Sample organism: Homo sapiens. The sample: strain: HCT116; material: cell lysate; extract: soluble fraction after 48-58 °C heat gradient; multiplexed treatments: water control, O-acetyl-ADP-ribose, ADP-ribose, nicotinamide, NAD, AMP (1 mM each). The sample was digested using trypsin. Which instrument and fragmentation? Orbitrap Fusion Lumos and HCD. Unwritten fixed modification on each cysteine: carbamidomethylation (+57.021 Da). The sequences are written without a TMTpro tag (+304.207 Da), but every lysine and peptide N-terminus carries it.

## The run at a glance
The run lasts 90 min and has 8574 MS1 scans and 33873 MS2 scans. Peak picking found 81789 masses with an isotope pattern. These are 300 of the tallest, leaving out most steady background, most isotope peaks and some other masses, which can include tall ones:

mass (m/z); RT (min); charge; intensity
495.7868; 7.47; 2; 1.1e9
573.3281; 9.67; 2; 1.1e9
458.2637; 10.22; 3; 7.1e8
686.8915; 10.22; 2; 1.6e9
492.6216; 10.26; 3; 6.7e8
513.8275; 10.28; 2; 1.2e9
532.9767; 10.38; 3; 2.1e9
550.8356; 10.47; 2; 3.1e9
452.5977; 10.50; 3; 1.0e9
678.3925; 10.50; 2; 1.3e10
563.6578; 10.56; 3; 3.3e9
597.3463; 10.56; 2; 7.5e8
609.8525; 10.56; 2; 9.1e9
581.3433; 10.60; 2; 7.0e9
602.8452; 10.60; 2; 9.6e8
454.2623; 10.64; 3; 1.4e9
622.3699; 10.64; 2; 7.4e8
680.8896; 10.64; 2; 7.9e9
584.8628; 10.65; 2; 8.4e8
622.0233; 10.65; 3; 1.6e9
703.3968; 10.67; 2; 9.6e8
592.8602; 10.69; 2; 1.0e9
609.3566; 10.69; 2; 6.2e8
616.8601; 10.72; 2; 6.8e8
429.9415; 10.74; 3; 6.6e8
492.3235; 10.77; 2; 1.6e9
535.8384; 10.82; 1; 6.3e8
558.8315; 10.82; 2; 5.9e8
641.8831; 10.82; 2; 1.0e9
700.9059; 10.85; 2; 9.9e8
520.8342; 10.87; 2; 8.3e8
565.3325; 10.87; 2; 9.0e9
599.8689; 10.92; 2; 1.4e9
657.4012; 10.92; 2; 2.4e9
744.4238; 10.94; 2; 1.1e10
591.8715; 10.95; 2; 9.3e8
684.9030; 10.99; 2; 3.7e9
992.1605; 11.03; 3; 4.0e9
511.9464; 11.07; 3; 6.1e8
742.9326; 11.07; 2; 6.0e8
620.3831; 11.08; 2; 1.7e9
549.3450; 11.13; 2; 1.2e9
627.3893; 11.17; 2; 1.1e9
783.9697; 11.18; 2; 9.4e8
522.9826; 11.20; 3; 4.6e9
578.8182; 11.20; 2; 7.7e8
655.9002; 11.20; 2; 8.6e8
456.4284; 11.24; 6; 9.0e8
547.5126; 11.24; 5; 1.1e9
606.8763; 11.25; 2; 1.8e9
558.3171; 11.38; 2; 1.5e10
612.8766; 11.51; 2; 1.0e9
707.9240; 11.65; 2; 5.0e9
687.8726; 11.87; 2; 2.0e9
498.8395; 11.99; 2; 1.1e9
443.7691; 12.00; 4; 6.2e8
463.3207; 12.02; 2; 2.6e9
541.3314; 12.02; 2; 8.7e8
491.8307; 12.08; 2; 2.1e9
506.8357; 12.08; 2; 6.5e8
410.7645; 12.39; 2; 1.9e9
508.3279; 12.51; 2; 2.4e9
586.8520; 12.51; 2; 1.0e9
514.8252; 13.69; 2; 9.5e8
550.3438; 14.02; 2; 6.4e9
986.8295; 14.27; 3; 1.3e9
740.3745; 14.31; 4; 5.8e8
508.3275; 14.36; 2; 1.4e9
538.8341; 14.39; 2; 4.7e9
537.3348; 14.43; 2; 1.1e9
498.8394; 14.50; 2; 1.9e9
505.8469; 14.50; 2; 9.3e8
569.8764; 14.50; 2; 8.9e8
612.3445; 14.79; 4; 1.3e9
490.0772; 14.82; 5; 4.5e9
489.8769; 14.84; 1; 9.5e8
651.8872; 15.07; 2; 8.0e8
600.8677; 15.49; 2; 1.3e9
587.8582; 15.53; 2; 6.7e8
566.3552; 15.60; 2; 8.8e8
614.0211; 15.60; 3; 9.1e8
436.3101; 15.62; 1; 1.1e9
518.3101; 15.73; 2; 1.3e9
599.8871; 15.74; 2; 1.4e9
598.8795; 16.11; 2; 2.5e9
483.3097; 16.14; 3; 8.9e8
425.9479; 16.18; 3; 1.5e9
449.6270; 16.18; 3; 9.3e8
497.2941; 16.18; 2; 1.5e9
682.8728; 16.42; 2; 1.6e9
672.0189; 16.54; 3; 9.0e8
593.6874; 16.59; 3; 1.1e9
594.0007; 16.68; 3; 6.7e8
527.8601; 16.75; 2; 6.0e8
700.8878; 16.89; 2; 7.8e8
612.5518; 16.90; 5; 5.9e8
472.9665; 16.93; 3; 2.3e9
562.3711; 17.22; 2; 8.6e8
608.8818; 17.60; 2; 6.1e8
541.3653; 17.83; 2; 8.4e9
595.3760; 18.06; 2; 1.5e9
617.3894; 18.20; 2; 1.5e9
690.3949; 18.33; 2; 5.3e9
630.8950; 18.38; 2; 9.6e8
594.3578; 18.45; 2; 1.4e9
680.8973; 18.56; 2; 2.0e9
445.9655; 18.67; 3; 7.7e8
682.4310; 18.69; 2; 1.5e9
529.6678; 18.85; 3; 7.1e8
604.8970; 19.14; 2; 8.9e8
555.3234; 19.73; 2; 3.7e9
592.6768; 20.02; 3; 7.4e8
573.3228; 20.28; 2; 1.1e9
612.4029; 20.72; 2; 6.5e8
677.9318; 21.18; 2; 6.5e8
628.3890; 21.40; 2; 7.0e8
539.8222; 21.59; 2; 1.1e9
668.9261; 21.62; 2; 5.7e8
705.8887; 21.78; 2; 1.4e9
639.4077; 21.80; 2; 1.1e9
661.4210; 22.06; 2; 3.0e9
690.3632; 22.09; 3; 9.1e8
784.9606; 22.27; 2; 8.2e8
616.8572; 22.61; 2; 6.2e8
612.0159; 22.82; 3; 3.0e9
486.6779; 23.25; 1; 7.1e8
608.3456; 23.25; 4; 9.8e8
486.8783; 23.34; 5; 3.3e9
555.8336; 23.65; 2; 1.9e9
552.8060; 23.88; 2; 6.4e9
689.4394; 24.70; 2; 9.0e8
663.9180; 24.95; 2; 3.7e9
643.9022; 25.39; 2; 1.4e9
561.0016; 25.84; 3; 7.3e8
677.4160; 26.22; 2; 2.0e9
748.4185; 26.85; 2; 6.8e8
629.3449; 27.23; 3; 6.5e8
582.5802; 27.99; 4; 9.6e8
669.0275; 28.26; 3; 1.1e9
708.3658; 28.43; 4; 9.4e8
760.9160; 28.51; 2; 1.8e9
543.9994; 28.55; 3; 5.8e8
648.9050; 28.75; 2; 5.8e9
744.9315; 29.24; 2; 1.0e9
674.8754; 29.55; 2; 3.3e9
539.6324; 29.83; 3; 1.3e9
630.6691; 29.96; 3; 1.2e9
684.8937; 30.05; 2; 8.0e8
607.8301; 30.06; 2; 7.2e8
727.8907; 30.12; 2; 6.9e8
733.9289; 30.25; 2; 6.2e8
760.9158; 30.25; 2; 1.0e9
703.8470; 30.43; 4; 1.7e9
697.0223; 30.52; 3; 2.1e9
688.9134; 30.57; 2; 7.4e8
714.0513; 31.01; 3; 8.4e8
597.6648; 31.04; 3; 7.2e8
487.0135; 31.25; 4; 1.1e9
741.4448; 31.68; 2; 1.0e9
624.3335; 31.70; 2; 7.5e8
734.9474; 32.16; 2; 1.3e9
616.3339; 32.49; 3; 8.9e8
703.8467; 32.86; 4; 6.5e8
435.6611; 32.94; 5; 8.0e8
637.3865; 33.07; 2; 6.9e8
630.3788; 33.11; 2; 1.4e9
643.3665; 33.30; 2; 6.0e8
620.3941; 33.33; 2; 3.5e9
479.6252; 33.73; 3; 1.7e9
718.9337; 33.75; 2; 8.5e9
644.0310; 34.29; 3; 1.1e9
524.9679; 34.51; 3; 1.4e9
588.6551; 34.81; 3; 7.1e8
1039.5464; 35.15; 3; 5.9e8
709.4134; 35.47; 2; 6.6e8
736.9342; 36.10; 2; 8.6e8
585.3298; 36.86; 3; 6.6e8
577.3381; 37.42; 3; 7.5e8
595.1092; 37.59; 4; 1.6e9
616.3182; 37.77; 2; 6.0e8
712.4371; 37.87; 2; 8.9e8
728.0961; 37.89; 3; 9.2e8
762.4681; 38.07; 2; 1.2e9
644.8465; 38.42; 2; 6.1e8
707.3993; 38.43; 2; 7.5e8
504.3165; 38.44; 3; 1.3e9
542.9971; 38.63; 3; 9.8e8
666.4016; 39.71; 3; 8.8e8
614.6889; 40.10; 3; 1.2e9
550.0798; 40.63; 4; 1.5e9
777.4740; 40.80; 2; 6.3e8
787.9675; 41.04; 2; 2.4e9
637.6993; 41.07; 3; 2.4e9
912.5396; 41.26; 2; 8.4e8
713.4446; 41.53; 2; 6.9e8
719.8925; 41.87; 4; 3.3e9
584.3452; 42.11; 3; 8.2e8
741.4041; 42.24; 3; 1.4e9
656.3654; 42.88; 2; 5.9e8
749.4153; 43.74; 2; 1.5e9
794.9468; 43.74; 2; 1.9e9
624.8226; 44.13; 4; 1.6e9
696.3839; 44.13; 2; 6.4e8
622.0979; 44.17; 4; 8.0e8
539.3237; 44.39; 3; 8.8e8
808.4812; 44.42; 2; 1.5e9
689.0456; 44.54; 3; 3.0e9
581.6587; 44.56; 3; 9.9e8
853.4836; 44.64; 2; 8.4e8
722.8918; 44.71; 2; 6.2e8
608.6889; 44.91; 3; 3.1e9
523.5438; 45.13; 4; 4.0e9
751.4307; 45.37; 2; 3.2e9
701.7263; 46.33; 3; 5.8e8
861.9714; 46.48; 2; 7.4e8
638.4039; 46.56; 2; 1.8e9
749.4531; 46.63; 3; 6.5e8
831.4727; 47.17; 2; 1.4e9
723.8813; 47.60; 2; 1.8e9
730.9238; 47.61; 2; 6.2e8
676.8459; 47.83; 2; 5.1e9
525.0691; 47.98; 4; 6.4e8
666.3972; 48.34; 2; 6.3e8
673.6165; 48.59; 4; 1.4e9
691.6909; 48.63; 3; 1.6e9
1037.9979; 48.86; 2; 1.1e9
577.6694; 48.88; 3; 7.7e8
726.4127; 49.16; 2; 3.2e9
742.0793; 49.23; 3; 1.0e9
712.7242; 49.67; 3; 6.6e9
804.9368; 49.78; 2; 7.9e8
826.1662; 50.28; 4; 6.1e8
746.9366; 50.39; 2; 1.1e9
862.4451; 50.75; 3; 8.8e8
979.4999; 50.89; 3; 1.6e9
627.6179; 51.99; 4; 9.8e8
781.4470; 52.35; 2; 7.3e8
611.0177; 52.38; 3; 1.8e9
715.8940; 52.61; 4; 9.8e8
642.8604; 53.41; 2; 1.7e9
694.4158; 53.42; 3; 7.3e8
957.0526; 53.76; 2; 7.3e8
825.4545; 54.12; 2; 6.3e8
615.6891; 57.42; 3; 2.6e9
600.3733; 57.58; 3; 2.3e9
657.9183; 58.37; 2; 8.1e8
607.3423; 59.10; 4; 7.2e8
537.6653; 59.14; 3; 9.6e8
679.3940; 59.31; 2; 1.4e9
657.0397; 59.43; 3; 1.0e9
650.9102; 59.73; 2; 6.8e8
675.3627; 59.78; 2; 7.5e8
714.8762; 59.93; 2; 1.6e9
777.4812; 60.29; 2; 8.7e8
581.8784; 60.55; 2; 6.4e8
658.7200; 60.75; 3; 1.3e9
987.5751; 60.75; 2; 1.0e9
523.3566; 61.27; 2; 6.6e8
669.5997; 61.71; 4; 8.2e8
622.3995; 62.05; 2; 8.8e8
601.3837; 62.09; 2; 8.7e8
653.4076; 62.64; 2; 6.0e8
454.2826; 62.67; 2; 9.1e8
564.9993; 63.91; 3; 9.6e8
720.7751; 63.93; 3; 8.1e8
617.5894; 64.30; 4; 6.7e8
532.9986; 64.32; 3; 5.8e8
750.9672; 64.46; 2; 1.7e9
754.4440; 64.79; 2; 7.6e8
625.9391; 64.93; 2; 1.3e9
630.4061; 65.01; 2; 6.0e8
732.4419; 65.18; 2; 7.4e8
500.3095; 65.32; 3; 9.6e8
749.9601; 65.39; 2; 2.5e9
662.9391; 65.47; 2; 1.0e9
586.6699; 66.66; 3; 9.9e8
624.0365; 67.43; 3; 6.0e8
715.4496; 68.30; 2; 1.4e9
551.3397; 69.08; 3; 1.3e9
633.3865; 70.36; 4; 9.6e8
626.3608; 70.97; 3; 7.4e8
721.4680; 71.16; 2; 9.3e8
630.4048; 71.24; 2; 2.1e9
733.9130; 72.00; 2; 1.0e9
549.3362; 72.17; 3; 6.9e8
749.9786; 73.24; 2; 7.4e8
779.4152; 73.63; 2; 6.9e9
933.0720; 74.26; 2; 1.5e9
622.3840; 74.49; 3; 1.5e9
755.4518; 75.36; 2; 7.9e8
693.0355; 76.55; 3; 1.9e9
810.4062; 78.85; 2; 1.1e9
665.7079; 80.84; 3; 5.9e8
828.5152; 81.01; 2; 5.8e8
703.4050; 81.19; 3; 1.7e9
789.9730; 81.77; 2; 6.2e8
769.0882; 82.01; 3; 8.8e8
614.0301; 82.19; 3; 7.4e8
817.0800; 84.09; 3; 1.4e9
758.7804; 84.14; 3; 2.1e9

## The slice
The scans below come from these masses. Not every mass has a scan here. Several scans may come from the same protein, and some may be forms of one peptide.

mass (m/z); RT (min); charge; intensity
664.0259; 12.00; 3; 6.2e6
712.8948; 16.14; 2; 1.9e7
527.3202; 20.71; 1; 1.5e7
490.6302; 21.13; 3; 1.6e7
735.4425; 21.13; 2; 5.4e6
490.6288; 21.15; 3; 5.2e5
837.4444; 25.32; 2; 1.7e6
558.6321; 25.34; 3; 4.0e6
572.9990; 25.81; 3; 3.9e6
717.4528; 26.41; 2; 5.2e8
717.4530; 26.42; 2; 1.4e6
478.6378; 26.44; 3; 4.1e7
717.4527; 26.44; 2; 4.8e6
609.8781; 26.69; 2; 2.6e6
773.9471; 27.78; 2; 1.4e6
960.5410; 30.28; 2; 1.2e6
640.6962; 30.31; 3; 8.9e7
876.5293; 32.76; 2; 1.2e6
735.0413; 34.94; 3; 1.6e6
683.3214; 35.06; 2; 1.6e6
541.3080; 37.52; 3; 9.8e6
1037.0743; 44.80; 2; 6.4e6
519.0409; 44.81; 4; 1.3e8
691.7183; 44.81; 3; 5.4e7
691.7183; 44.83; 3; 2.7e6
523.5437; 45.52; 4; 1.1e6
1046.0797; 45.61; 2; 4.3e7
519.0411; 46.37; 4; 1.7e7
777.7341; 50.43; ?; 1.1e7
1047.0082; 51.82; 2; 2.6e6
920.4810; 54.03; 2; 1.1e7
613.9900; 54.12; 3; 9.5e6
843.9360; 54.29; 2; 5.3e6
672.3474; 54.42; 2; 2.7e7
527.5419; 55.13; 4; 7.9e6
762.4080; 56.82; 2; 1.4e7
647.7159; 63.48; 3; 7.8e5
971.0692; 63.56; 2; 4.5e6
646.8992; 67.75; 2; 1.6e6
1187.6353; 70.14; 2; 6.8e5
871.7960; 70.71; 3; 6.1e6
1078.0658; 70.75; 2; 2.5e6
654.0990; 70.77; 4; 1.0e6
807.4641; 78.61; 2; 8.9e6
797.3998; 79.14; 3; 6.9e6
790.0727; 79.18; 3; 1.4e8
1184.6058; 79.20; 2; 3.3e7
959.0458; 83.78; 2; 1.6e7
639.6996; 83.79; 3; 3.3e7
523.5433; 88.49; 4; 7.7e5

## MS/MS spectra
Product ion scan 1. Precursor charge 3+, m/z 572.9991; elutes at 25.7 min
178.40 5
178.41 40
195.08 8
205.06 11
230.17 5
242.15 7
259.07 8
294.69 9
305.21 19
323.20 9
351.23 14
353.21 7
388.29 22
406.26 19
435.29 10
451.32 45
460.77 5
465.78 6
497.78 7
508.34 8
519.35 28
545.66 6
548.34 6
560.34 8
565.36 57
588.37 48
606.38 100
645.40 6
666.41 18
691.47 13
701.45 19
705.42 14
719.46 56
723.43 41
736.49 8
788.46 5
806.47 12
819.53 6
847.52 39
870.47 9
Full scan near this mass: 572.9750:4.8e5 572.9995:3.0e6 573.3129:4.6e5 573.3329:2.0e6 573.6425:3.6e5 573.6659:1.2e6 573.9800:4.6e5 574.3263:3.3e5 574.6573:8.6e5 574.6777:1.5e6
Proposed sequence: TISLQM[Oxidation]GTNK
Match probability: 99%
Runners-up: nothing close
Interpreted peaks:
internal M[Oxidation]G 205.06
internal LQ 242.15
whole tag 305.21
y4-18^2+ 353.21
b1 406.26
y1 451.32
b2 519.35
y2-17 548.34
y2 565.36
b3-18 588.37
b3 606.38
y3 666.41
a4 691.47
b4-18 701.45
y4-18 705.42
b4 719.46
y4 723.43
y5-64 806.47
a5 819.53
b5 847.52
y5 870.47

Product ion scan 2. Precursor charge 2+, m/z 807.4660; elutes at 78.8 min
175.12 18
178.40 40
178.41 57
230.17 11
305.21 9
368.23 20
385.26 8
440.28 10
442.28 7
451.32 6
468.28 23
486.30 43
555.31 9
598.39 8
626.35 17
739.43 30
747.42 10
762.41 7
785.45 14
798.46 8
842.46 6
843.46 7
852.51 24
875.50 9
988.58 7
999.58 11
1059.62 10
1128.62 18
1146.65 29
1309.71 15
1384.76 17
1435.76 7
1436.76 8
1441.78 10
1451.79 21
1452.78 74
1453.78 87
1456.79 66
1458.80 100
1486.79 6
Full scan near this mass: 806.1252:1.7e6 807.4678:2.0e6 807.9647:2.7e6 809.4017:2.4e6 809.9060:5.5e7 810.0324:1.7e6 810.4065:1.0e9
Proposed sequence: YSAIIFETPLR
Match probability: 99%
Runners-up: nothing close
Interpreted peaks:
y1 175.12
whole tag 305.21
y3-17 368.23
y3 385.26
a1 440.28
b1 468.28
y4 486.30
b2 555.31
b3 626.35
b4 739.43
y6 762.41
precursor-18^2+ 798.46
b5 852.51
y7 875.50
y8 988.58
b6 999.58
y9 1059.62
b7 1128.62
y10 1146.65

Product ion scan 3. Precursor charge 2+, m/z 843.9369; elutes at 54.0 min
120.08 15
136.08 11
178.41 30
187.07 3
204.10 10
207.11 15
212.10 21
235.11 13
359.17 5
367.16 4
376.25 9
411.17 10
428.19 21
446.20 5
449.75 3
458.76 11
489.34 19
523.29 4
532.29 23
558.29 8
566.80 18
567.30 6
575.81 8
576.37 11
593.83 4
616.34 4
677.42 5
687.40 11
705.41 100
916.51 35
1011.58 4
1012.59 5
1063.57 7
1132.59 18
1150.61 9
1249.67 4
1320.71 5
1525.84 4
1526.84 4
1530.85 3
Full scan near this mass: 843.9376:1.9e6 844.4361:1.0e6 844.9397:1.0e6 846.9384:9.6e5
Proposed sequence: AISEPNFSVAYAN
Match probability: 99%
Runners-up: nothing close
Interpreted peaks:
imm. F 120.08
imm. Y 136.08
y2-17 187.07
y2 204.10
internal FS-28 207.11
internal PN 212.10
internal FS 235.11
internal PNF 359.17
y3 367.16
b1 376.25
internal PNFS 446.20
b2 489.34
b3 576.37
a4 677.42
b4-18 687.40
b4 705.41
b6 916.51
b7 1063.57
b8-18 1132.59
b8 1150.61
b9 1249.67
b10 1320.71

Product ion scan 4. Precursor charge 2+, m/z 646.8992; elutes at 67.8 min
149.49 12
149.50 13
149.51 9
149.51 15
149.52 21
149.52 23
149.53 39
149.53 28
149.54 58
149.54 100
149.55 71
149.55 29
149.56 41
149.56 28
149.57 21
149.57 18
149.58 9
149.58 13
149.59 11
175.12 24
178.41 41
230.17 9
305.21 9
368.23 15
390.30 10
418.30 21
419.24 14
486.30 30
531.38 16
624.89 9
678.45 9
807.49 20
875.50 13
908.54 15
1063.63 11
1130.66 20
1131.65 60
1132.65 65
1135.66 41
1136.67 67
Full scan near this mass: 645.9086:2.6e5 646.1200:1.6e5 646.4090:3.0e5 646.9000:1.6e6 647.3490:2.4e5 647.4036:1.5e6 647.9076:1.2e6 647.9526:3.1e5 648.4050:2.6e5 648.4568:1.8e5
Relative to scan 2, the neutral mass is about 321.13 Da lighter. The peaks in common include scan 2's y1, y4 and y7. Shifted by that mass: scan 2's b4 to 418.30 (b1 here), b5 to 531.38 (b2 here), b6 to 678.45 (b3 here), b7 to 807.49 (b4 here).
Proposed sequence: IIFETPLR
Match probability: 99%
Runners-up: nothing close
Interpreted peaks:
y1 175.12
whole tag 305.21
y3-17 368.23
a1 390.30
b1 418.30
y4 486.30
b2 531.38
b3 678.45
b4 807.49
y7 875.50
b5 908.54

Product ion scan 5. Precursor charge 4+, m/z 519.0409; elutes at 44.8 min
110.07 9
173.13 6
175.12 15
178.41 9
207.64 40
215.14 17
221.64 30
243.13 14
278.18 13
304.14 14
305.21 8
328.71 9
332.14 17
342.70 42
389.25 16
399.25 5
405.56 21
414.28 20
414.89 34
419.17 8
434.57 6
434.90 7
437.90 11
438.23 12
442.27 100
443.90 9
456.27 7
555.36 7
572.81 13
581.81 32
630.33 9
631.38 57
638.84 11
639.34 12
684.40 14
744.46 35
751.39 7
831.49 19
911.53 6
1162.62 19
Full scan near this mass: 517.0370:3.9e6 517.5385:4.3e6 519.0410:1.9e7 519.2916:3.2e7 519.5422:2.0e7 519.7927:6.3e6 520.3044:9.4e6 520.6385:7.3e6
Proposed sequence: HLEINPD[Dehydrated]HSIIETLR
Match probability: 85%
Runners-up: nothing close
Interpreted peaks:
imm. H 110.07
y1 175.12
internal TL 215.14
b1^2+ 221.64
internal LE 243.13
b2^2+ 278.18
whole tag 305.21
internal PD[Dehydrated]H 332.14
b3^2+ 342.70
y3 389.25
b4^2+ 399.25
a1 414.28
b8^3+ 414.89
internal PD[Dehydrated]HS 419.17
b1 442.27
b9^3+ 443.90
b5^2+ 456.27
b2 555.36
y10-18^2+ 572.81
y10^2+ 581.81
y11-17^2+ 630.33
y5 631.38
y11^2+ 638.84
y11^2+ isotope 639.34
b3 684.40
y6 744.46
y7 831.49
b5 911.53
y10 1162.62

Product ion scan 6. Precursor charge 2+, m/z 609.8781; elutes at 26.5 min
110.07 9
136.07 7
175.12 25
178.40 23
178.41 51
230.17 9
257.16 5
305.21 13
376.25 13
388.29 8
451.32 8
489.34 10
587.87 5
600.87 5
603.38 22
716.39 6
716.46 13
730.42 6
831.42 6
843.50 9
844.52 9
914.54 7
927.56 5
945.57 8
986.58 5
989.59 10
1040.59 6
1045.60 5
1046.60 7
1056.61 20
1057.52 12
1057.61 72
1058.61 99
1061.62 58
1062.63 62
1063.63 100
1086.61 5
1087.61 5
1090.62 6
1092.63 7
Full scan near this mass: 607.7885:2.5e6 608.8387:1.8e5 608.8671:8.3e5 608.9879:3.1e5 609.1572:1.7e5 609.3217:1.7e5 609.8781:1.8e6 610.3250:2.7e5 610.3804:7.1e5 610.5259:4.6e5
Proposed sequence: AINLQTVR
Match probability: 99%
Runners-up: nothing close
Interpreted peaks:
y1 175.12
y2-17 257.16
whole tag 305.21
b1 376.25
b2 489.34
precursor-18^2+ 600.87
b3 603.38
b4 716.46
y6 730.42
y7 843.50
b5 844.52
b6-18 927.56
b6 945.57

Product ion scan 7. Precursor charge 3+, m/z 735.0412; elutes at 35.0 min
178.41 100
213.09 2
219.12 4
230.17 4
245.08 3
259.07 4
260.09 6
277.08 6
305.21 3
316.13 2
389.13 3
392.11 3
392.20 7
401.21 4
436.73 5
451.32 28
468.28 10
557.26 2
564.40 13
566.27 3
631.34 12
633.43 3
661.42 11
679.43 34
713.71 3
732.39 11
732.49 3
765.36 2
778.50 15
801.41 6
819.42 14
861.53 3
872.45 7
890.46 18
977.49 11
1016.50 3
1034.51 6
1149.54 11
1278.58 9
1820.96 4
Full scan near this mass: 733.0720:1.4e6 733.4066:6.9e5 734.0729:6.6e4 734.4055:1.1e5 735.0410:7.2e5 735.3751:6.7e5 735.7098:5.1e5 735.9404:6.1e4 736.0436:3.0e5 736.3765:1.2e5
Proposed sequence: YYTSASGDEM[Oxidation]VS[Formyl]LK
Match probability: 90%
Runners-up: nothing close
Interpreted peaks:
internal DE 245.08
internal EM[Oxidation]-18 259.07
internal SGD 260.09
internal EM[Oxidation] 277.08
whole tag 305.21
internal SGDE 389.13
internal DEM[Oxidation] 392.11
y1 451.32
b1 468.28
y2 564.40
b2 631.34
y3-18 661.42
y3 679.43
precursor-64^3+ 713.71
b3 732.39
y4 778.50
b4-18 801.41
b4 819.42
y5-64 861.53
b5-18 872.45
b5 890.46
b6 977.49
b7-18 1016.50
b7 1034.51
b8 1149.54
b9 1278.58

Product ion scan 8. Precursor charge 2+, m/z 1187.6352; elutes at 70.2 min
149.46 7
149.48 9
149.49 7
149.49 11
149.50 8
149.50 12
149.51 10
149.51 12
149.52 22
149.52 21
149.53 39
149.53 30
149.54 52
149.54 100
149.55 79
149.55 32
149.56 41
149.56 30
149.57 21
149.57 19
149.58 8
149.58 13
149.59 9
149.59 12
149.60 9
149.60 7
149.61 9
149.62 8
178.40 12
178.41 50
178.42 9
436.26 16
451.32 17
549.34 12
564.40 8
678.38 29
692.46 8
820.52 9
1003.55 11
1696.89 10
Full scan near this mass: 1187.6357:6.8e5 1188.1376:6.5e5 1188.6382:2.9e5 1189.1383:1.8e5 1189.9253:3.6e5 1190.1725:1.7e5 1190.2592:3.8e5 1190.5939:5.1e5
Proposed sequence: MIEPIDEYCVQQLK
Match probability: 90%
Runners-up: nothing close
Interpreted peaks:
b1 436.26
y1 451.32
b2 549.34
y2 564.40
b3 678.38
y3 692.46
y4 820.52
b6 1003.55
y11 1696.89

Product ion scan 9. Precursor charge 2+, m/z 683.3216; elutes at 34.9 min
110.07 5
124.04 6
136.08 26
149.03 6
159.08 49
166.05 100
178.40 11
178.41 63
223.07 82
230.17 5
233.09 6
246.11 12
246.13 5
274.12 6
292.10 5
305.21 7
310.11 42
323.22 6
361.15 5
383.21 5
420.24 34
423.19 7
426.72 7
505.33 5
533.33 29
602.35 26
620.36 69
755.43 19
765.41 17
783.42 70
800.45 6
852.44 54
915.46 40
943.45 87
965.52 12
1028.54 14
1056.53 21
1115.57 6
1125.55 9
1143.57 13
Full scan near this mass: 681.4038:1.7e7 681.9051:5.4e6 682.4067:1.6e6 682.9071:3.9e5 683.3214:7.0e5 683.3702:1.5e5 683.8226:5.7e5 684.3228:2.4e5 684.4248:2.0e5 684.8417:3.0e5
Proposed sequence: DLSYCLSGM[Oxidation]
Match probability: 99%
Runners-up: nothing close
Interpreted peaks:
imm. Y 136.08
y2-64 159.08
y1 166.05
y2 223.07
y3-64 246.11
internal CL-28 246.13
internal CL 274.12
y3-18 292.10
whole tag 305.21
y3 310.11
internal CLS 361.15
b1 420.24
y4 423.19
a2 505.33
b2 533.33
b3-18 602.35
b3 620.36
a4 755.43
b4-18 765.41
b4 783.42
a5 915.46
b5 943.45
a6 1028.54
b6 1056.53
a7 1115.57
b7-18 1125.55
b7 1143.57

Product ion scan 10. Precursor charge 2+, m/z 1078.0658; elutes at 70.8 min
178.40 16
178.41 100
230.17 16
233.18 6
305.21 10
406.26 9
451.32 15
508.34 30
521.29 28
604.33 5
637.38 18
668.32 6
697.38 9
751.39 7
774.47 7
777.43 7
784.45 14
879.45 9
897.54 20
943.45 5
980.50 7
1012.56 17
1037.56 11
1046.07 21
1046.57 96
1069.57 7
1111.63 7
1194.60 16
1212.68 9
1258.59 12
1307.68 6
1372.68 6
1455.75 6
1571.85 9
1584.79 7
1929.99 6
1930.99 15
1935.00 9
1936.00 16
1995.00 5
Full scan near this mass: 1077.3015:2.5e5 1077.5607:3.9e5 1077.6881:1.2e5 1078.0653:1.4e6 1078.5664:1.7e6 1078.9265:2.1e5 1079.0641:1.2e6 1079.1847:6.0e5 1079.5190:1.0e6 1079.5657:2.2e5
Proposed sequence: TDM[Oxidation]FQTVDLFEGK
Match probability: 99%
Runners-up: nothing close
Interpreted peaks:
whole tag 305.21
b1 406.26
y1 451.32
y2 508.34
b2 521.29
b3-64 604.33
y3 637.38
b3 668.32
b4-64 751.39
y4 784.45
b5-64 879.45
y5 897.54
b5 943.45
b6-64 980.50
y6 1012.56
precursor-64^2+ 1046.07
y7 1111.63
b8-64 1194.60
y8 1212.68
b8 1258.59
b9-64 1307.68

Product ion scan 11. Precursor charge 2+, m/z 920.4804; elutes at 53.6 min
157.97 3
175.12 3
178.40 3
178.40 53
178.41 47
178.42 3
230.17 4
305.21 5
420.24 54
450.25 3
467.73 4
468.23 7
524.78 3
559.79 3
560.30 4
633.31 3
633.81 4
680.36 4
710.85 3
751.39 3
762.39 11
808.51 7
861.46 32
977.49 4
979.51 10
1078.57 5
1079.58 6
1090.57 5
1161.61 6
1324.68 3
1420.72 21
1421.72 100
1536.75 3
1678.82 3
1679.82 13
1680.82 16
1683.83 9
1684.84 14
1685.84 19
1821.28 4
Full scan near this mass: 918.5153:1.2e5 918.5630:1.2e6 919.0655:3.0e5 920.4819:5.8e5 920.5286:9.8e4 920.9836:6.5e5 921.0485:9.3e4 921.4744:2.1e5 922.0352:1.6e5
Proposed sequence: DPYALDVPNTAFGR
Match probability: 99%
Runners-up: nothing close
Interpreted peaks:
y1 175.12
whole tag 305.21
b1 420.24
y4 450.25
b3 680.36
b4 751.39
y7 762.39
y8 861.46
b6 979.51
b7 1078.57
b7 isotope 1079.58
y13 1420.72

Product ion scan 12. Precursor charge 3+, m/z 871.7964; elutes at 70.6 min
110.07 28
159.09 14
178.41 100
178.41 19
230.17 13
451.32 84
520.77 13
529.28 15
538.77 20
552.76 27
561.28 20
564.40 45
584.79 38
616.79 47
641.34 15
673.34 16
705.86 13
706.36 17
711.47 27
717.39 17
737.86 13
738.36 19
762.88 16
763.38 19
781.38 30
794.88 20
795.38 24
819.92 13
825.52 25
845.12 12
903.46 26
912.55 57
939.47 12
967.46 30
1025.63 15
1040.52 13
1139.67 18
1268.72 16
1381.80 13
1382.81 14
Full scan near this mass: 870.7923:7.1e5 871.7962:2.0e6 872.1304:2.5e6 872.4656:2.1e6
Proposed sequence: SM[Oxidation]QNWHQLENLSNFIK
Match probability: 99%
Runners-up: nothing close
Interpreted peaks:
imm. H 110.07
imm. W 159.09
y1 451.32
b6^2+ 552.76
y2 564.40
b7^2+ 616.79
b8^2+ 673.34
y3 711.47
b4-64 717.39
b9^2+ 737.86
b9^2+ isotope 738.36
b4-18 763.38
b4 781.38
b10^2+ 794.88
b10^2+ isotope 795.38
y4 825.52
b5-64 903.46
y5 912.55
a5 939.47
b5 967.46
y6 1025.63
b6-64 1040.52
y7 1139.67
y8 1268.72
y9 1381.80
y9 isotope 1382.81

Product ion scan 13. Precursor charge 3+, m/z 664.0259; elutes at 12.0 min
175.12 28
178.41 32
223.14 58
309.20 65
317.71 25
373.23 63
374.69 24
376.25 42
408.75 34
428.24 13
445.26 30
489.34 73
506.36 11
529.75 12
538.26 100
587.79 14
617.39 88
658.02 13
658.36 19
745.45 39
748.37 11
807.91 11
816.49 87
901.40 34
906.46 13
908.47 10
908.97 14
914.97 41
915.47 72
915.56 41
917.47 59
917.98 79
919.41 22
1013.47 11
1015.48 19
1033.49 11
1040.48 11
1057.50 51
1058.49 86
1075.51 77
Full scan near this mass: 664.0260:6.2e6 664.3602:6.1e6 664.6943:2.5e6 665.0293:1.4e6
Proposed sequence: ALQQAVPTESTDNRR
Match probability: 99%
Runners-up: nothing close
Interpreted peaks:
y1 175.12
y3^2+ 223.14
y6^2+ 374.69
b1 376.25
y3-17 428.24
y3 445.26
b2 489.34
y9-17^2+ 529.75
y9^2+ 538.26
y10^2+ 587.79
b3 617.39
precursor-18^3+ 658.02
precursor-17^3+ 658.36
b4 745.45
y6 748.37
y14^2+ 807.91
b5 816.49
b6 915.56
y9-18 1057.50
y9-17 1058.49
y9 1075.51

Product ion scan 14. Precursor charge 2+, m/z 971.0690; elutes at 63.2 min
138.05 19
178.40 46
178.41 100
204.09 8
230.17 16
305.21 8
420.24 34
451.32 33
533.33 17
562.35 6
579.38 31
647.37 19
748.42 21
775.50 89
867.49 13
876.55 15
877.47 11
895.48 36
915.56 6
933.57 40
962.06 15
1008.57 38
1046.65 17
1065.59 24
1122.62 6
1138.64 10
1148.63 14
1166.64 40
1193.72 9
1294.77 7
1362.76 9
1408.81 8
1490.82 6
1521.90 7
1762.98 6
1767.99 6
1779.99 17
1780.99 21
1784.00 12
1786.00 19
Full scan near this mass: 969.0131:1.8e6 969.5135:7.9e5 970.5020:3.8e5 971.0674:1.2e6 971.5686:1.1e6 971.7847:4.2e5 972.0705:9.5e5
Proposed sequence: DINTFLGTPVQK
Match probability: 99%
Runners-up: nothing close
Interpreted peaks:
whole tag 305.21
b1 420.24
y1 451.32
b2 533.33
y2-17 562.35
y2 579.38
b3 647.37
b4 748.42
y4 775.50
a5 867.49
y5 876.55
b5-18 877.47
b5 895.48
y6-18 915.56
y6 933.57
precursor-18^2+ 962.06
b6 1008.57
y7 1046.65
b7 1065.59
a8 1138.64
b8-18 1148.63
b8 1166.64
y8 1193.72
y9 1294.77
b10 1362.76
y10 1408.81
b11 1490.82
y11 1521.90

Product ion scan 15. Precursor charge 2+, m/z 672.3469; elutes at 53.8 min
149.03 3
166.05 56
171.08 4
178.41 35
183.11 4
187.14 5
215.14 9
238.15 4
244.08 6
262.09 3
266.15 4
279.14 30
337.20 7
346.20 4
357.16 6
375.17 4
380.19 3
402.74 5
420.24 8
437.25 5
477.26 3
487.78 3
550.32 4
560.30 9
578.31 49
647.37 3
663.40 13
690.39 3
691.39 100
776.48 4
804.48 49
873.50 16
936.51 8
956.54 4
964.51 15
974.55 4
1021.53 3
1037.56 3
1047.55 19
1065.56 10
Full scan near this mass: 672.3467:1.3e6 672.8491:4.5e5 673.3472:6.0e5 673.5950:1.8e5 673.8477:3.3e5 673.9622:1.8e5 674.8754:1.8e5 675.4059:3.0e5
Proposed sequence: DGTILCTLM[Oxidation]
Match probability: 99%
Runners-up: nothing close
Interpreted peaks:
y1 166.05
y2-64 215.14
internal CT-18 244.08
internal CT 262.09
y2 279.14
internal LCT-18 357.16
internal LCT 375.17
y3 380.19
b1 420.24
b2 477.26
a3 550.32
b3-18 560.30
b3 578.31
a4 663.40
b4 691.39
a5 776.48
b5 804.48
a6 936.51
b6 964.51
a7 1037.56
b7-18 1047.55
b7 1065.56

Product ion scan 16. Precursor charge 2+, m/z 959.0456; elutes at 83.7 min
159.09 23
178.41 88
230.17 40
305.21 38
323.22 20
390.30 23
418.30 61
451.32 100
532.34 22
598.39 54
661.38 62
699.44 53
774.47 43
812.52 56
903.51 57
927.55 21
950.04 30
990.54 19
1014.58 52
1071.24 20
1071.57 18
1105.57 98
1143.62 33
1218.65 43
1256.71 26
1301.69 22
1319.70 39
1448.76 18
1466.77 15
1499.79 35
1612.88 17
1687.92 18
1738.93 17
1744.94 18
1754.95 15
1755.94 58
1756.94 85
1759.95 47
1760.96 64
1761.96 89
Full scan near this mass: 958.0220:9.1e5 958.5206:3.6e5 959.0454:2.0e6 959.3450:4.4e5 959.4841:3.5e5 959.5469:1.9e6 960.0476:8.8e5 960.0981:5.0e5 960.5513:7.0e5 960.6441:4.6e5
Proposed sequence: LNELESDLTFK
Match probability: 99%
Runners-up: nothing close
Interpreted peaks:
whole tag 305.21
a1 390.30
b1 418.30
y1 451.32
b2 532.34
y2 598.39
b3 661.38
y3 699.44
b4 774.47
y4 812.52
b5 903.51
y5 927.55
precursor-18^2+ 950.04
b6 990.54
y6 1014.58
b7 1105.57
y7 1143.62
b8 1218.65
y8 1256.71
b9-18 1301.69
b9 1319.70
b10-18 1448.76
b10 1466.77
y10 1499.79

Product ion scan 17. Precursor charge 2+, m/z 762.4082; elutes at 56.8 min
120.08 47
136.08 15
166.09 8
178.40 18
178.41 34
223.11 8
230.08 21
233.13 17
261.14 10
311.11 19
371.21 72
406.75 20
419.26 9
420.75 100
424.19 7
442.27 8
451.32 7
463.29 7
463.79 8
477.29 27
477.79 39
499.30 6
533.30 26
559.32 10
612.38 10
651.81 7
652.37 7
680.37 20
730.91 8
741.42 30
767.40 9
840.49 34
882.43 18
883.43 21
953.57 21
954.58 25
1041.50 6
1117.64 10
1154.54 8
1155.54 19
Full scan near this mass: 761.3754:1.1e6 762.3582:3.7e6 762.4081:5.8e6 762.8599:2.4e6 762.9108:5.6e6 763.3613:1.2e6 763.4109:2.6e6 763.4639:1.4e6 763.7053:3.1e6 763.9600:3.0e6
Proposed sequence: HGLEVIYM[Oxidation]IE
Match probability: 99%
Runners-up: nothing close
Interpreted peaks:
imm. Y 136.08
y2 261.14
b5^2+ 420.75
internal IYM[Oxidation] 424.19
b1 442.27
b6^2+ 477.29
b2 499.30
b3 612.38
b4 741.42
b5 840.49
b6 953.57
b6 isotope 954.58

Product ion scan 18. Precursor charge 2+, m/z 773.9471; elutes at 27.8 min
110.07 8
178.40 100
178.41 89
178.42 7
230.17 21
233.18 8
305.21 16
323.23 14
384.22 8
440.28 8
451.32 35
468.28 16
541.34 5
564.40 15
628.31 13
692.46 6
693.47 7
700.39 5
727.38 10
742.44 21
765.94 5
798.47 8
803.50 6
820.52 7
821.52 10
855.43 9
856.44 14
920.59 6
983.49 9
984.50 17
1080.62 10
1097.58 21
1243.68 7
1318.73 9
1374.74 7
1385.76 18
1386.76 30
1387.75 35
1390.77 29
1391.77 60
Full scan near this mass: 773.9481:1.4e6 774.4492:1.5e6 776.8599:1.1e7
Relative to scan 8, this peptide measures about 827.38 Da lighter. Recurring here: that scan's y1, y2, y3 and y4.
Proposed sequence: YCVQQLK
Match probability: 99%
Runners-up: nothing close
Interpreted peaks:
whole tag 305.21
a1 440.28
y1 451.32
b1 468.28
y2 564.40
b2 628.31
y3 692.46
b3 727.38
y4-17 803.50
y4 820.52
b4 855.43
b5 983.49

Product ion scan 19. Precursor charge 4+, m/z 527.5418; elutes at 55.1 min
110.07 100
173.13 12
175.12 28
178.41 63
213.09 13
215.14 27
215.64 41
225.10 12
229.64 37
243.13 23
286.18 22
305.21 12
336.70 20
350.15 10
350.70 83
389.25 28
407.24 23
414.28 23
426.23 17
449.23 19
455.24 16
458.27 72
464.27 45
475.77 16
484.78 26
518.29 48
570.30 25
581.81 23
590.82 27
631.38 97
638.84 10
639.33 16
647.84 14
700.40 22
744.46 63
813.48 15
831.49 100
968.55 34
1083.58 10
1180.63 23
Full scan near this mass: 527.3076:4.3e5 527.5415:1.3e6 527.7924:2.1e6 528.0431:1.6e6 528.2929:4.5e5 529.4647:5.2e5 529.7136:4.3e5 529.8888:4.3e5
Relative to scan 5, this peptide measures about 34.00 Da heavier. Shared peaks include scan 5's y1, y3, y5, y6 and y7. Moved by the same mass, divided by the ion's charge: that scan's b8^3+ to 426.23, b9^3+ to 455.24.
Proposed sequence: H[Oxidation]LEINPDHSIIETLR
Match probability: 90%
Runners-up: nothing close
Interpreted peaks:
imm. H 110.07
y1 175.12
internal PD 213.09
internal TL 215.14
internal HS 225.10
b1^2+ 229.64
internal LE 243.13
b2^2+ 286.18
whole tag 305.21
internal PDH 350.15
b3^2+ 350.70
y3 389.25
b4^2+ 407.24
b8^3+ 426.23
b9^3+ 455.24
b1 458.27
b5^2+ 464.27
y8-18^2+ 475.77
y8^2+ 484.78
y4 518.29
b7^2+ 570.30
y10-18^2+ 581.81
y10^2+ 590.82
y5 631.38
b8^2+ 638.84
y11-17^2+ 639.33
y11^2+ 647.84
b3 700.40
y6 744.46
b4 813.48
y7 831.49
y8 968.55
y9 1083.58
y10 1180.63

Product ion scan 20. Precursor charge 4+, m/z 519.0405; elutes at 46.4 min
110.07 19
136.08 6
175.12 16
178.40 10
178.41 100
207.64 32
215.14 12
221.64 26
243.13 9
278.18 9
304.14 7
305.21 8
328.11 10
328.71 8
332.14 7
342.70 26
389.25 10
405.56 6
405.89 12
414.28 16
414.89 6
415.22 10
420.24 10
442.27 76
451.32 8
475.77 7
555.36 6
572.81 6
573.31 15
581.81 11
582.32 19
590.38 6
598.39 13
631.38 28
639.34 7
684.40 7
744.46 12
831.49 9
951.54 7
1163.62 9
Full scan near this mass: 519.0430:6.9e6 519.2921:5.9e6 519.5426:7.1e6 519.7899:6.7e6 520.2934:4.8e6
Proposed sequence: no confident match

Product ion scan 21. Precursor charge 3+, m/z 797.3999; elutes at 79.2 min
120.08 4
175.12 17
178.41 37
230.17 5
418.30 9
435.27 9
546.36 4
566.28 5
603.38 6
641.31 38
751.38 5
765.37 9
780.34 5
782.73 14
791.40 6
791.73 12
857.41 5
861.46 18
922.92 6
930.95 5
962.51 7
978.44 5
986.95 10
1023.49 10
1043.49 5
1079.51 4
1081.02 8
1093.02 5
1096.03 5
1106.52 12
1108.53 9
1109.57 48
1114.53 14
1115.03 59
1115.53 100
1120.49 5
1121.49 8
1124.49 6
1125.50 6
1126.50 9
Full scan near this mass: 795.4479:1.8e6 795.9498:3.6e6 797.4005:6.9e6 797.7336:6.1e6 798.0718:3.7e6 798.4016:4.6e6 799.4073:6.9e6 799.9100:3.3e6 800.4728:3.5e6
Proposed sequence: LQGINCGPDFTPSFANLGR plus a sodium ion in place of a proton (+21.982 Da), site not determined
Match probability: 40%
Runners-up: nothing close
Interpreted peaks:
imm. F 120.08
y1 175.12
b1 418.30
b2 546.36
b3 603.38
precursor-18^3+ 791.40
precursor-17^3+ 791.73
y8 861.46
y17^2+ 922.92
y9 962.51
y18-17^2+ 978.44
y18^2+ 986.95
y10 1109.57

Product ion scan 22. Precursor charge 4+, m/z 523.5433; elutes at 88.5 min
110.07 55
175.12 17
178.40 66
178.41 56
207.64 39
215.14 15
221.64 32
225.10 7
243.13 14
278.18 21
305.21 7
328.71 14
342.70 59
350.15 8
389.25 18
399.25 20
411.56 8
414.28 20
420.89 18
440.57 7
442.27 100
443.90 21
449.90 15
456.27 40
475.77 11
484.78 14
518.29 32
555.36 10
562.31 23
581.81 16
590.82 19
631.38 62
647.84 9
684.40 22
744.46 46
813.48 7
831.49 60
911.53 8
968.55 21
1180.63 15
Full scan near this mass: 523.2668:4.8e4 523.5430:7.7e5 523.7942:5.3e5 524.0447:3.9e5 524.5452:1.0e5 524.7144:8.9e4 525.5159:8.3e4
Compared with scan 19, this peptide measures about 15.99 Da lighter. Recurring here: scan 19's y5, y6, y7, y8, y8^2+, y10, y10^2+ and y11^2+. Shifted by that mass, divided by the ion's charge: that scan's b1 to 442.27, b1^2+ to 221.64, b2^2+ to 278.18, b3 to 684.40, b3^2+ to 342.70.
Proposed sequence: HLEINPDHSIIETLR
Match probability: 99%
Runners-up: nothing close
Interpreted peaks:
imm. H 110.07
y1 175.12
internal TL 215.14
b1^2+ 221.64
internal HS 225.10
internal LE 243.13
b2^2+ 278.18
whole tag 305.21
b3^2+ 342.70
internal PDH 350.15
y3 389.25
b4^2+ 399.25
a1 414.28
b8^3+ 420.89
b1 442.27
b9^3+ 449.90
b5^2+ 456.27
y8-18^2+ 475.77
y8^2+ 484.78
y4 518.29
b2 555.36
b7^2+ 562.31
y10-18^2+ 581.81
y10^2+ 590.82
y5 631.38
y11^2+ 647.84
b3 684.40
y6 744.46
y7-18 813.48
y7 831.49
b5 911.53
y8 968.55
y10 1180.63

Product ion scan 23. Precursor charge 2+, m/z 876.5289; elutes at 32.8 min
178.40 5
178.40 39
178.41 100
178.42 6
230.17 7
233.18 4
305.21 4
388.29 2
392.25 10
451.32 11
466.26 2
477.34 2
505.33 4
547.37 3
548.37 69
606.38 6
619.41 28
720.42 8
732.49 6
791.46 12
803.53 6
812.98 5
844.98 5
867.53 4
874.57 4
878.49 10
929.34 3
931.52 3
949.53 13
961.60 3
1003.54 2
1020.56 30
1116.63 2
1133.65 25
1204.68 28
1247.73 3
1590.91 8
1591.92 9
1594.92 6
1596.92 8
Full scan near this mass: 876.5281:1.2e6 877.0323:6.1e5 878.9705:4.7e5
Proposed sequence: SITNASAAIAPK
Match probability: 99%
Runners-up: nothing close
Interpreted peaks:
whole tag 305.21
b1 392.25
y1 451.32
a2 477.34
b2 505.33
y2 548.37
b3 606.38
y3 619.41
b4 720.42
y4 732.49
b5 791.46
y5 803.53
precursor-18^2+ 867.53
y6 874.57
b6 878.49
b7-18 931.52
b7 949.53
y7 961.60
b8-17 1003.54
b8 1020.56
b9-17 1116.63
b9 1133.65
b10 1204.68
y10 1247.73

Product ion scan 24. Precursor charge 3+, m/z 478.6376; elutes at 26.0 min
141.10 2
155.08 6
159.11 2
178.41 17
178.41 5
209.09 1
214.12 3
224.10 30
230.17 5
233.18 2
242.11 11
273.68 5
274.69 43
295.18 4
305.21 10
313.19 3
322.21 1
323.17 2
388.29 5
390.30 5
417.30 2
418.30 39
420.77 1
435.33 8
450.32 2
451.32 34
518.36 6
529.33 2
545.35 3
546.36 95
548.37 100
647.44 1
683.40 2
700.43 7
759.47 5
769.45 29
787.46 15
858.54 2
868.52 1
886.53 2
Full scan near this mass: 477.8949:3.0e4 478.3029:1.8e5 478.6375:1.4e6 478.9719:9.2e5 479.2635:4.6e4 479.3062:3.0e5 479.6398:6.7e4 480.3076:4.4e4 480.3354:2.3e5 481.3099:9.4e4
Proposed sequence: LQPGSVPK
Match probability: 99%
Runners-up: nothing close
Interpreted peaks:
internal PG 155.08
internal PGS-18 224.10
internal PGS 242.11
y2^2+ 274.69
whole tag 305.21
a1 390.30
b1 418.30
y1 451.32
a2 518.36
b2-17 529.33
b2 546.36
y2 548.37
y3 647.44
b4-17 683.40
b4 700.43
a5 759.47
b5-18 769.45
b5 787.46
a6 858.54
b6-18 868.52
b6 886.53

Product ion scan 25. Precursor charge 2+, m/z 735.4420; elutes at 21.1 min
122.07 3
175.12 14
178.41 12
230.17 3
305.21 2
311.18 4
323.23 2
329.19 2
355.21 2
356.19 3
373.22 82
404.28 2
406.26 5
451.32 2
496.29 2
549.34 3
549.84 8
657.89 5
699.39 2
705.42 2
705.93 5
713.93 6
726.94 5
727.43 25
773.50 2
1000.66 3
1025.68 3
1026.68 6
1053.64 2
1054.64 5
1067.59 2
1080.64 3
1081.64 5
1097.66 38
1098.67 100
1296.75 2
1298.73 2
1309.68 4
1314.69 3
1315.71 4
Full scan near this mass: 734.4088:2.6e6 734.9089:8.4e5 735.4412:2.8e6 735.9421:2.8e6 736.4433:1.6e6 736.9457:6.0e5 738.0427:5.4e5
Proposed sequence: TPLRPLDPTR
Match probability: 90%
Runners-up: nothing close
Interpreted peaks:
y1 175.12
whole tag 305.21
y3-18 355.21
y3-17 356.19
y3 373.22
b1 406.26
b7^2+ 549.34
b7-17 1080.64
b7 1097.66

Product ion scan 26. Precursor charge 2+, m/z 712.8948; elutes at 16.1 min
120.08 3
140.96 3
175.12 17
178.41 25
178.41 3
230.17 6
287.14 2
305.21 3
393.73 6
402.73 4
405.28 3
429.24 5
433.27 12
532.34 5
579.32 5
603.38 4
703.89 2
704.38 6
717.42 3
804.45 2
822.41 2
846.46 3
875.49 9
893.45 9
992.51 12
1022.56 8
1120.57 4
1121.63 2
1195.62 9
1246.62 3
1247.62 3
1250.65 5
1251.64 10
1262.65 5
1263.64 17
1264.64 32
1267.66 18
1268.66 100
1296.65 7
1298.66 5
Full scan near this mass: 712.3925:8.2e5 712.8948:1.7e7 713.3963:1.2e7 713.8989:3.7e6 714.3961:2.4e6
Proposed sequence: QVANSAFVER
Match probability: 99%
Runners-up: nothing close
Interpreted peaks:
imm. F 120.08
y1 175.12
y2-17 287.14
whole tag 305.21
a1 405.28
b1 433.27
b2 532.34
b3 603.38
precursor-18^2+ 703.89
precursor-17^2+ 704.38
b4 717.42
b5 804.45
y7 822.41
b6 875.49
y8 893.45
y9 992.51
b7 1022.56
b8 1121.63

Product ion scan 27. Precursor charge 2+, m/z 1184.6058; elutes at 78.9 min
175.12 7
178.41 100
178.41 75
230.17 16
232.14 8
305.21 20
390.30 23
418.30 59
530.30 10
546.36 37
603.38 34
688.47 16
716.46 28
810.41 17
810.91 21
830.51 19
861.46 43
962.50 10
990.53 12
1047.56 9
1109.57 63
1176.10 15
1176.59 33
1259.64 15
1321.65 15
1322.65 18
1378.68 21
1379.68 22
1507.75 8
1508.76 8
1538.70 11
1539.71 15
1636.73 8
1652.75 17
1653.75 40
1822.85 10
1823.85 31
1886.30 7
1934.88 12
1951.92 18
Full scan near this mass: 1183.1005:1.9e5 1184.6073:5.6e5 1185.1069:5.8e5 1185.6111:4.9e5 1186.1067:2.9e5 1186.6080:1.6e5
Proposed sequence: LQGINCGPDFTPSFANLGR
Match probability: 99%
Runners-up: nothing close
Interpreted peaks:
y1 175.12
y2 232.14
whole tag 305.21
a1 390.30
b1 418.30
y5 530.30
b2 546.36
b3 603.38
a4 688.47
b4 716.46
b5 830.51
y8 861.46
y9 962.50
b6 990.53
b7 1047.56
y10 1109.57
precursor-17^2+ 1176.10
precursor-17^2+ isotope 1176.59
b9 1259.64
y12 1321.65
y12 isotope 1322.65
y13 1378.68
y13 isotope 1379.68
b11 1507.75
b11 isotope 1508.76
y14 1538.70
y14 isotope 1539.71
y15 1652.75
y17 1822.85

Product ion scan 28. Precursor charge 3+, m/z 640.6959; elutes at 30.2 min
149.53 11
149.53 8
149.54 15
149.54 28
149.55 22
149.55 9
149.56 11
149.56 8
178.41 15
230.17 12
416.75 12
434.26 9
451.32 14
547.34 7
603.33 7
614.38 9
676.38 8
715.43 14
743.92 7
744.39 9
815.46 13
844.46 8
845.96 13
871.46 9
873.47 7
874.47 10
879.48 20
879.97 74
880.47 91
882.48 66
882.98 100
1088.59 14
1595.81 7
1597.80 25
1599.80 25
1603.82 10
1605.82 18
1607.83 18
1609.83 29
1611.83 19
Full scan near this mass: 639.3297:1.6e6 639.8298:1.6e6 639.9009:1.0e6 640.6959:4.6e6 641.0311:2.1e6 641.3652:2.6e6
Proposed sequence: EIERPFETYK
Match probability: 99%
Runners-up: nothing close
Interpreted peaks:
b4^2+ 416.75
b1 434.26
y1 451.32
b2 547.34
b7^2+ 603.33
y2 614.38
b3 676.38
y3 715.43
y9^2+ 743.92
b4-17 815.46
y6 1088.59

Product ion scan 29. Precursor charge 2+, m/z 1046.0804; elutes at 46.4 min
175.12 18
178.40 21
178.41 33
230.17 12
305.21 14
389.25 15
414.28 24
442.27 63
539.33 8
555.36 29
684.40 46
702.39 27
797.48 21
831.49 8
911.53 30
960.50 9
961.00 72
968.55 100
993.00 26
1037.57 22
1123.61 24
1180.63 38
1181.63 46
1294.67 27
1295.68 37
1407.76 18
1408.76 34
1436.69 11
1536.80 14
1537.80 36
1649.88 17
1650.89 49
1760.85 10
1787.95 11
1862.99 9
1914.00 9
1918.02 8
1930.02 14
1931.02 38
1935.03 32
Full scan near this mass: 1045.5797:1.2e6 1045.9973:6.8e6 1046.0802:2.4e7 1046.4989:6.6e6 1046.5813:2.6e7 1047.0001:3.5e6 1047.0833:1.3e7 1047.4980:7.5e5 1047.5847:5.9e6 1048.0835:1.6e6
Same neutral mass as scan 22, at another charge, but 42 min earlier. Recurring here: that scan's b2, b3, b5, y1, y3, y7, y8 and y10.
Proposed sequence: HLEINPDHSIIETLR
Match probability: 99%
Runners-up: nothing close
Interpreted peaks:
y1 175.12
whole tag 305.21
y3 389.25
a1 414.28
b1 442.27
b2 555.36
b3 684.40
b4 797.48
y7 831.49
b5 911.53
y8 968.55
precursor-17^2+ 1037.57
b7 1123.61
y10 1180.63
y10 isotope 1181.63
y11 1294.67
y11 isotope 1295.68
y12 1407.76
y13 1536.80
y14 1649.88

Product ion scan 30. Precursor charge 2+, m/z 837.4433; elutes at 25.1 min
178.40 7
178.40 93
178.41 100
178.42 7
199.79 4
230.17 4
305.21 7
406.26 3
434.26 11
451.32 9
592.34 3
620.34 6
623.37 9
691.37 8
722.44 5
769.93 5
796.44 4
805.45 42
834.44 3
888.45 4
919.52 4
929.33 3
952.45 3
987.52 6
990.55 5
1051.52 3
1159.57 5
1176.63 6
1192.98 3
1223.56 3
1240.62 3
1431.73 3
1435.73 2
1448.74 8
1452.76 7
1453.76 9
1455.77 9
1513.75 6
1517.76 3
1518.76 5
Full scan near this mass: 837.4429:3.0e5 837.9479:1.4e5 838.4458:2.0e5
Proposed sequence: EWAM[Oxidation]NVGDK
Match probability: 99%
Runners-up: nothing close
Interpreted peaks:
whole tag 305.21
a1 406.26
b1 434.26
y1 451.32
a2 592.34
b2 620.34
y3 623.37
b3 691.37
y4 722.44
precursor-64^2+ 805.45
b5-64 888.45
y6-64 919.52
b5 952.45
b6-64 987.52
y7-64 990.55
b6 1051.52
b8-64 1159.57
y8-64 1176.63
b8 1223.56
y8 1240.62

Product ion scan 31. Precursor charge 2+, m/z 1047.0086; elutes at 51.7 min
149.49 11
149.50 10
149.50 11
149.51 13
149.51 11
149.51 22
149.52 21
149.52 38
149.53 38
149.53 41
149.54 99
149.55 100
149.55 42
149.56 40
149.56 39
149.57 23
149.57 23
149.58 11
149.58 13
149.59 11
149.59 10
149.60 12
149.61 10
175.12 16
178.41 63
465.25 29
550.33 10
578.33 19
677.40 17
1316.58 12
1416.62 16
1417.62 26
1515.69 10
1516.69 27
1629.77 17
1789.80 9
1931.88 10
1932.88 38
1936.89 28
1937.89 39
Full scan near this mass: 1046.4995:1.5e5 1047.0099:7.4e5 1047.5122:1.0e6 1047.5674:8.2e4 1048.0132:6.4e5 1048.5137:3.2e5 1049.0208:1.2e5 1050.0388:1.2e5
Proposed sequence: CIVTSTYGWTANMER
Match probability: 80%
Runners-up: nothing close
Interpreted peaks:
y1 175.12
b1 465.25
a2 550.33
b2 578.33
b3 677.40
y12 1416.62
y12 isotope 1417.62
y13 1515.69

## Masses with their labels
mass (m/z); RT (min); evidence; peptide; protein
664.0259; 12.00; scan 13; ALQQAVPTESTDNRR; EIF4G1
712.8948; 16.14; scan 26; QVANSAFVER; HSP90AA1 (or a close relative)
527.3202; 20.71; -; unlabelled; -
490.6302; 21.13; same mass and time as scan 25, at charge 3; TPLRPLDPTR; EIF4G1
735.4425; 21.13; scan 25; TPLRPLDPTR; EIF4G1
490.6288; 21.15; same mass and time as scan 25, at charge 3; TPLRPLDPTR; EIF4G1
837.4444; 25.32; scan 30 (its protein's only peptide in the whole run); EWAM[Oxidation]NVGDK; COMT (rests on one peptide)
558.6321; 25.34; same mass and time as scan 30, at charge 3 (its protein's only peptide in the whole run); EWAM[Oxidation]NVGDK; COMT (rests on one peptide)
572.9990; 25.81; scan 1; TISLQM[Oxidation]GTNK; CNN2 (or a close relative)
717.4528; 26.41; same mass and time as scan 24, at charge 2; LQPGSVPK; CNN2
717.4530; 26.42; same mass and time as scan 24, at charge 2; LQPGSVPK; CNN2
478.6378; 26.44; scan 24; LQPGSVPK; CNN2
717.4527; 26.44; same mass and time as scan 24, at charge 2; LQPGSVPK; CNN2
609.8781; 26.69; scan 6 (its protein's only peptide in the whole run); AINLQTVR; MCOLN3 (rests on one peptide)
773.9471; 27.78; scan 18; YCVQQLK; HSP90AA1 (or a close relative)
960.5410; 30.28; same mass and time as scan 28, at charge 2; EIERPFETYK; MKI67
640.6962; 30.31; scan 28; EIERPFETYK; MKI67
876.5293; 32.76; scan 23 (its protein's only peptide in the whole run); SITNASAAIAPK; CYP4F12 (rests on one peptide)
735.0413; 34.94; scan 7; YYTSASGDEM[Oxidation]VS[Formyl]LK; HSP90AA1
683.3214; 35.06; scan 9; DLSYCLSGM[Oxidation]; HNRNPF
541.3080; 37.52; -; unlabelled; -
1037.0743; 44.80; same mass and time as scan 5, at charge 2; HLEINPD[Dehydrated]HSIIETLR; HSP90AA1
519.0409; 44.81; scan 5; HLEINPD[Dehydrated]HSIIETLR; HSP90AA1
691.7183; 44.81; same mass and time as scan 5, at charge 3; HLEINPD[Dehydrated]HSIIETLR; HSP90AA1
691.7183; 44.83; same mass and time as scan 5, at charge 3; HLEINPD[Dehydrated]HSIIETLR; HSP90AA1
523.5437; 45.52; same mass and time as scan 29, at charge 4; HLEINPDHSIIETLR; HSP90AA1
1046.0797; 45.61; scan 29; HLEINPDHSIIETLR; HSP90AA1
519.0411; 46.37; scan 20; unlabelled; -
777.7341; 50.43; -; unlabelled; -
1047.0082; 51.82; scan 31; CIVTSTYGWTANMER (uncertain); HSP90AA1 (or a close relative), if the peptide is right
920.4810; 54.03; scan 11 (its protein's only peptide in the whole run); DPYALDVPNTAFGR; MIA2 (rests on one peptide)
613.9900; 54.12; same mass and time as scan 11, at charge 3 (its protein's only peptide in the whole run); DPYALDVPNTAFGR; MIA2 (rests on one peptide)
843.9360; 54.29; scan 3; AISEPNFSVAYAN; EIF4G1
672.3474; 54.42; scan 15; DGTILCTLM[Oxidation]; CNN2
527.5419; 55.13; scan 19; H[Oxidation]LEINPDHSIIETLR; HSP90AA1
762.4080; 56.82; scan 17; HGLEVIYM[Oxidation]IE; HSP90AA1 (or a close relative)
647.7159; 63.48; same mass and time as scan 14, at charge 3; DINTFLGTPVQK; MKI67
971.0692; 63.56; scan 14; DINTFLGTPVQK; MKI67
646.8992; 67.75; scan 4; IIFETPLR; EIF4G1
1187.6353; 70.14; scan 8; MIEPIDEYCVQQLK; HSP90AA1
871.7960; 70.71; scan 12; SM[Oxidation]QNWHQLENLSNFIK; CNN2
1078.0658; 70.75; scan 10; TDM[Oxidation]FQTVDLFEGK; TAGLN
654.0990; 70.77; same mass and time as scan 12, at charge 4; SM[Oxidation]QNWHQLENLSNFIK; CNN2
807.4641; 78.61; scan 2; YSAIIFETPLR; EIF4G1
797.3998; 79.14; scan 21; LQGINCGPDFTPSFANLGR and a sodium ion in place of a proton (+21.982 Da), position not fixed by the fragments (only a guess); EIF4G1, if the peptide is right
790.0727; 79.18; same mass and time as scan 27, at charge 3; LQGINCGPDFTPSFANLGR; EIF4G1
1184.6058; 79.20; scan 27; LQGINCGPDFTPSFANLGR; EIF4G1
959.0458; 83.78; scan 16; LNELESDLTFK; PDXDC1
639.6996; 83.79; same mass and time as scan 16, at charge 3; LNELESDLTFK; PDXDC1
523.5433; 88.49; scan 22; HLEINPDHSIIETLR; HSP90AA1

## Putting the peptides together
- Scans 1, 12, 15 and 24: 4 peptides of Calponin-2 (CNN2, Q99439). These scans cover residues 56-64, 67-74, 78-93 and 205-214 of its 309 residues. 1 of the peptides could also come from a close relative.
- Scans 2, 3, 4, 13, 25 and 27: 6 peptides of Eukaryotic translation initiation factor 4 gamma 1 (EIF4G1, Q04637). These scans cover residues 647-675, 805-817, 1125-1139 and 1488-1498 of its 1599 residues. Scan 21 may belong here too.
- Scans 5, 7, 8, 17, 18, 19, 22, 26 and 29: 6 peptides of Heat shock protein HSP 90-alpha (HSP90AA1, P07900). These scans cover residues 465-478, 501-510, 514-534 and 633-647 of its 732 residues. 3 of the peptides could also come from a close relative. Scan 31 may belong here too.
- Scans 14 and 28: 2 peptides of Proliferation marker protein Ki-67 (MKI67, P46013). These scans cover residues 924-933 and 1794-1805 of its 3256 residues.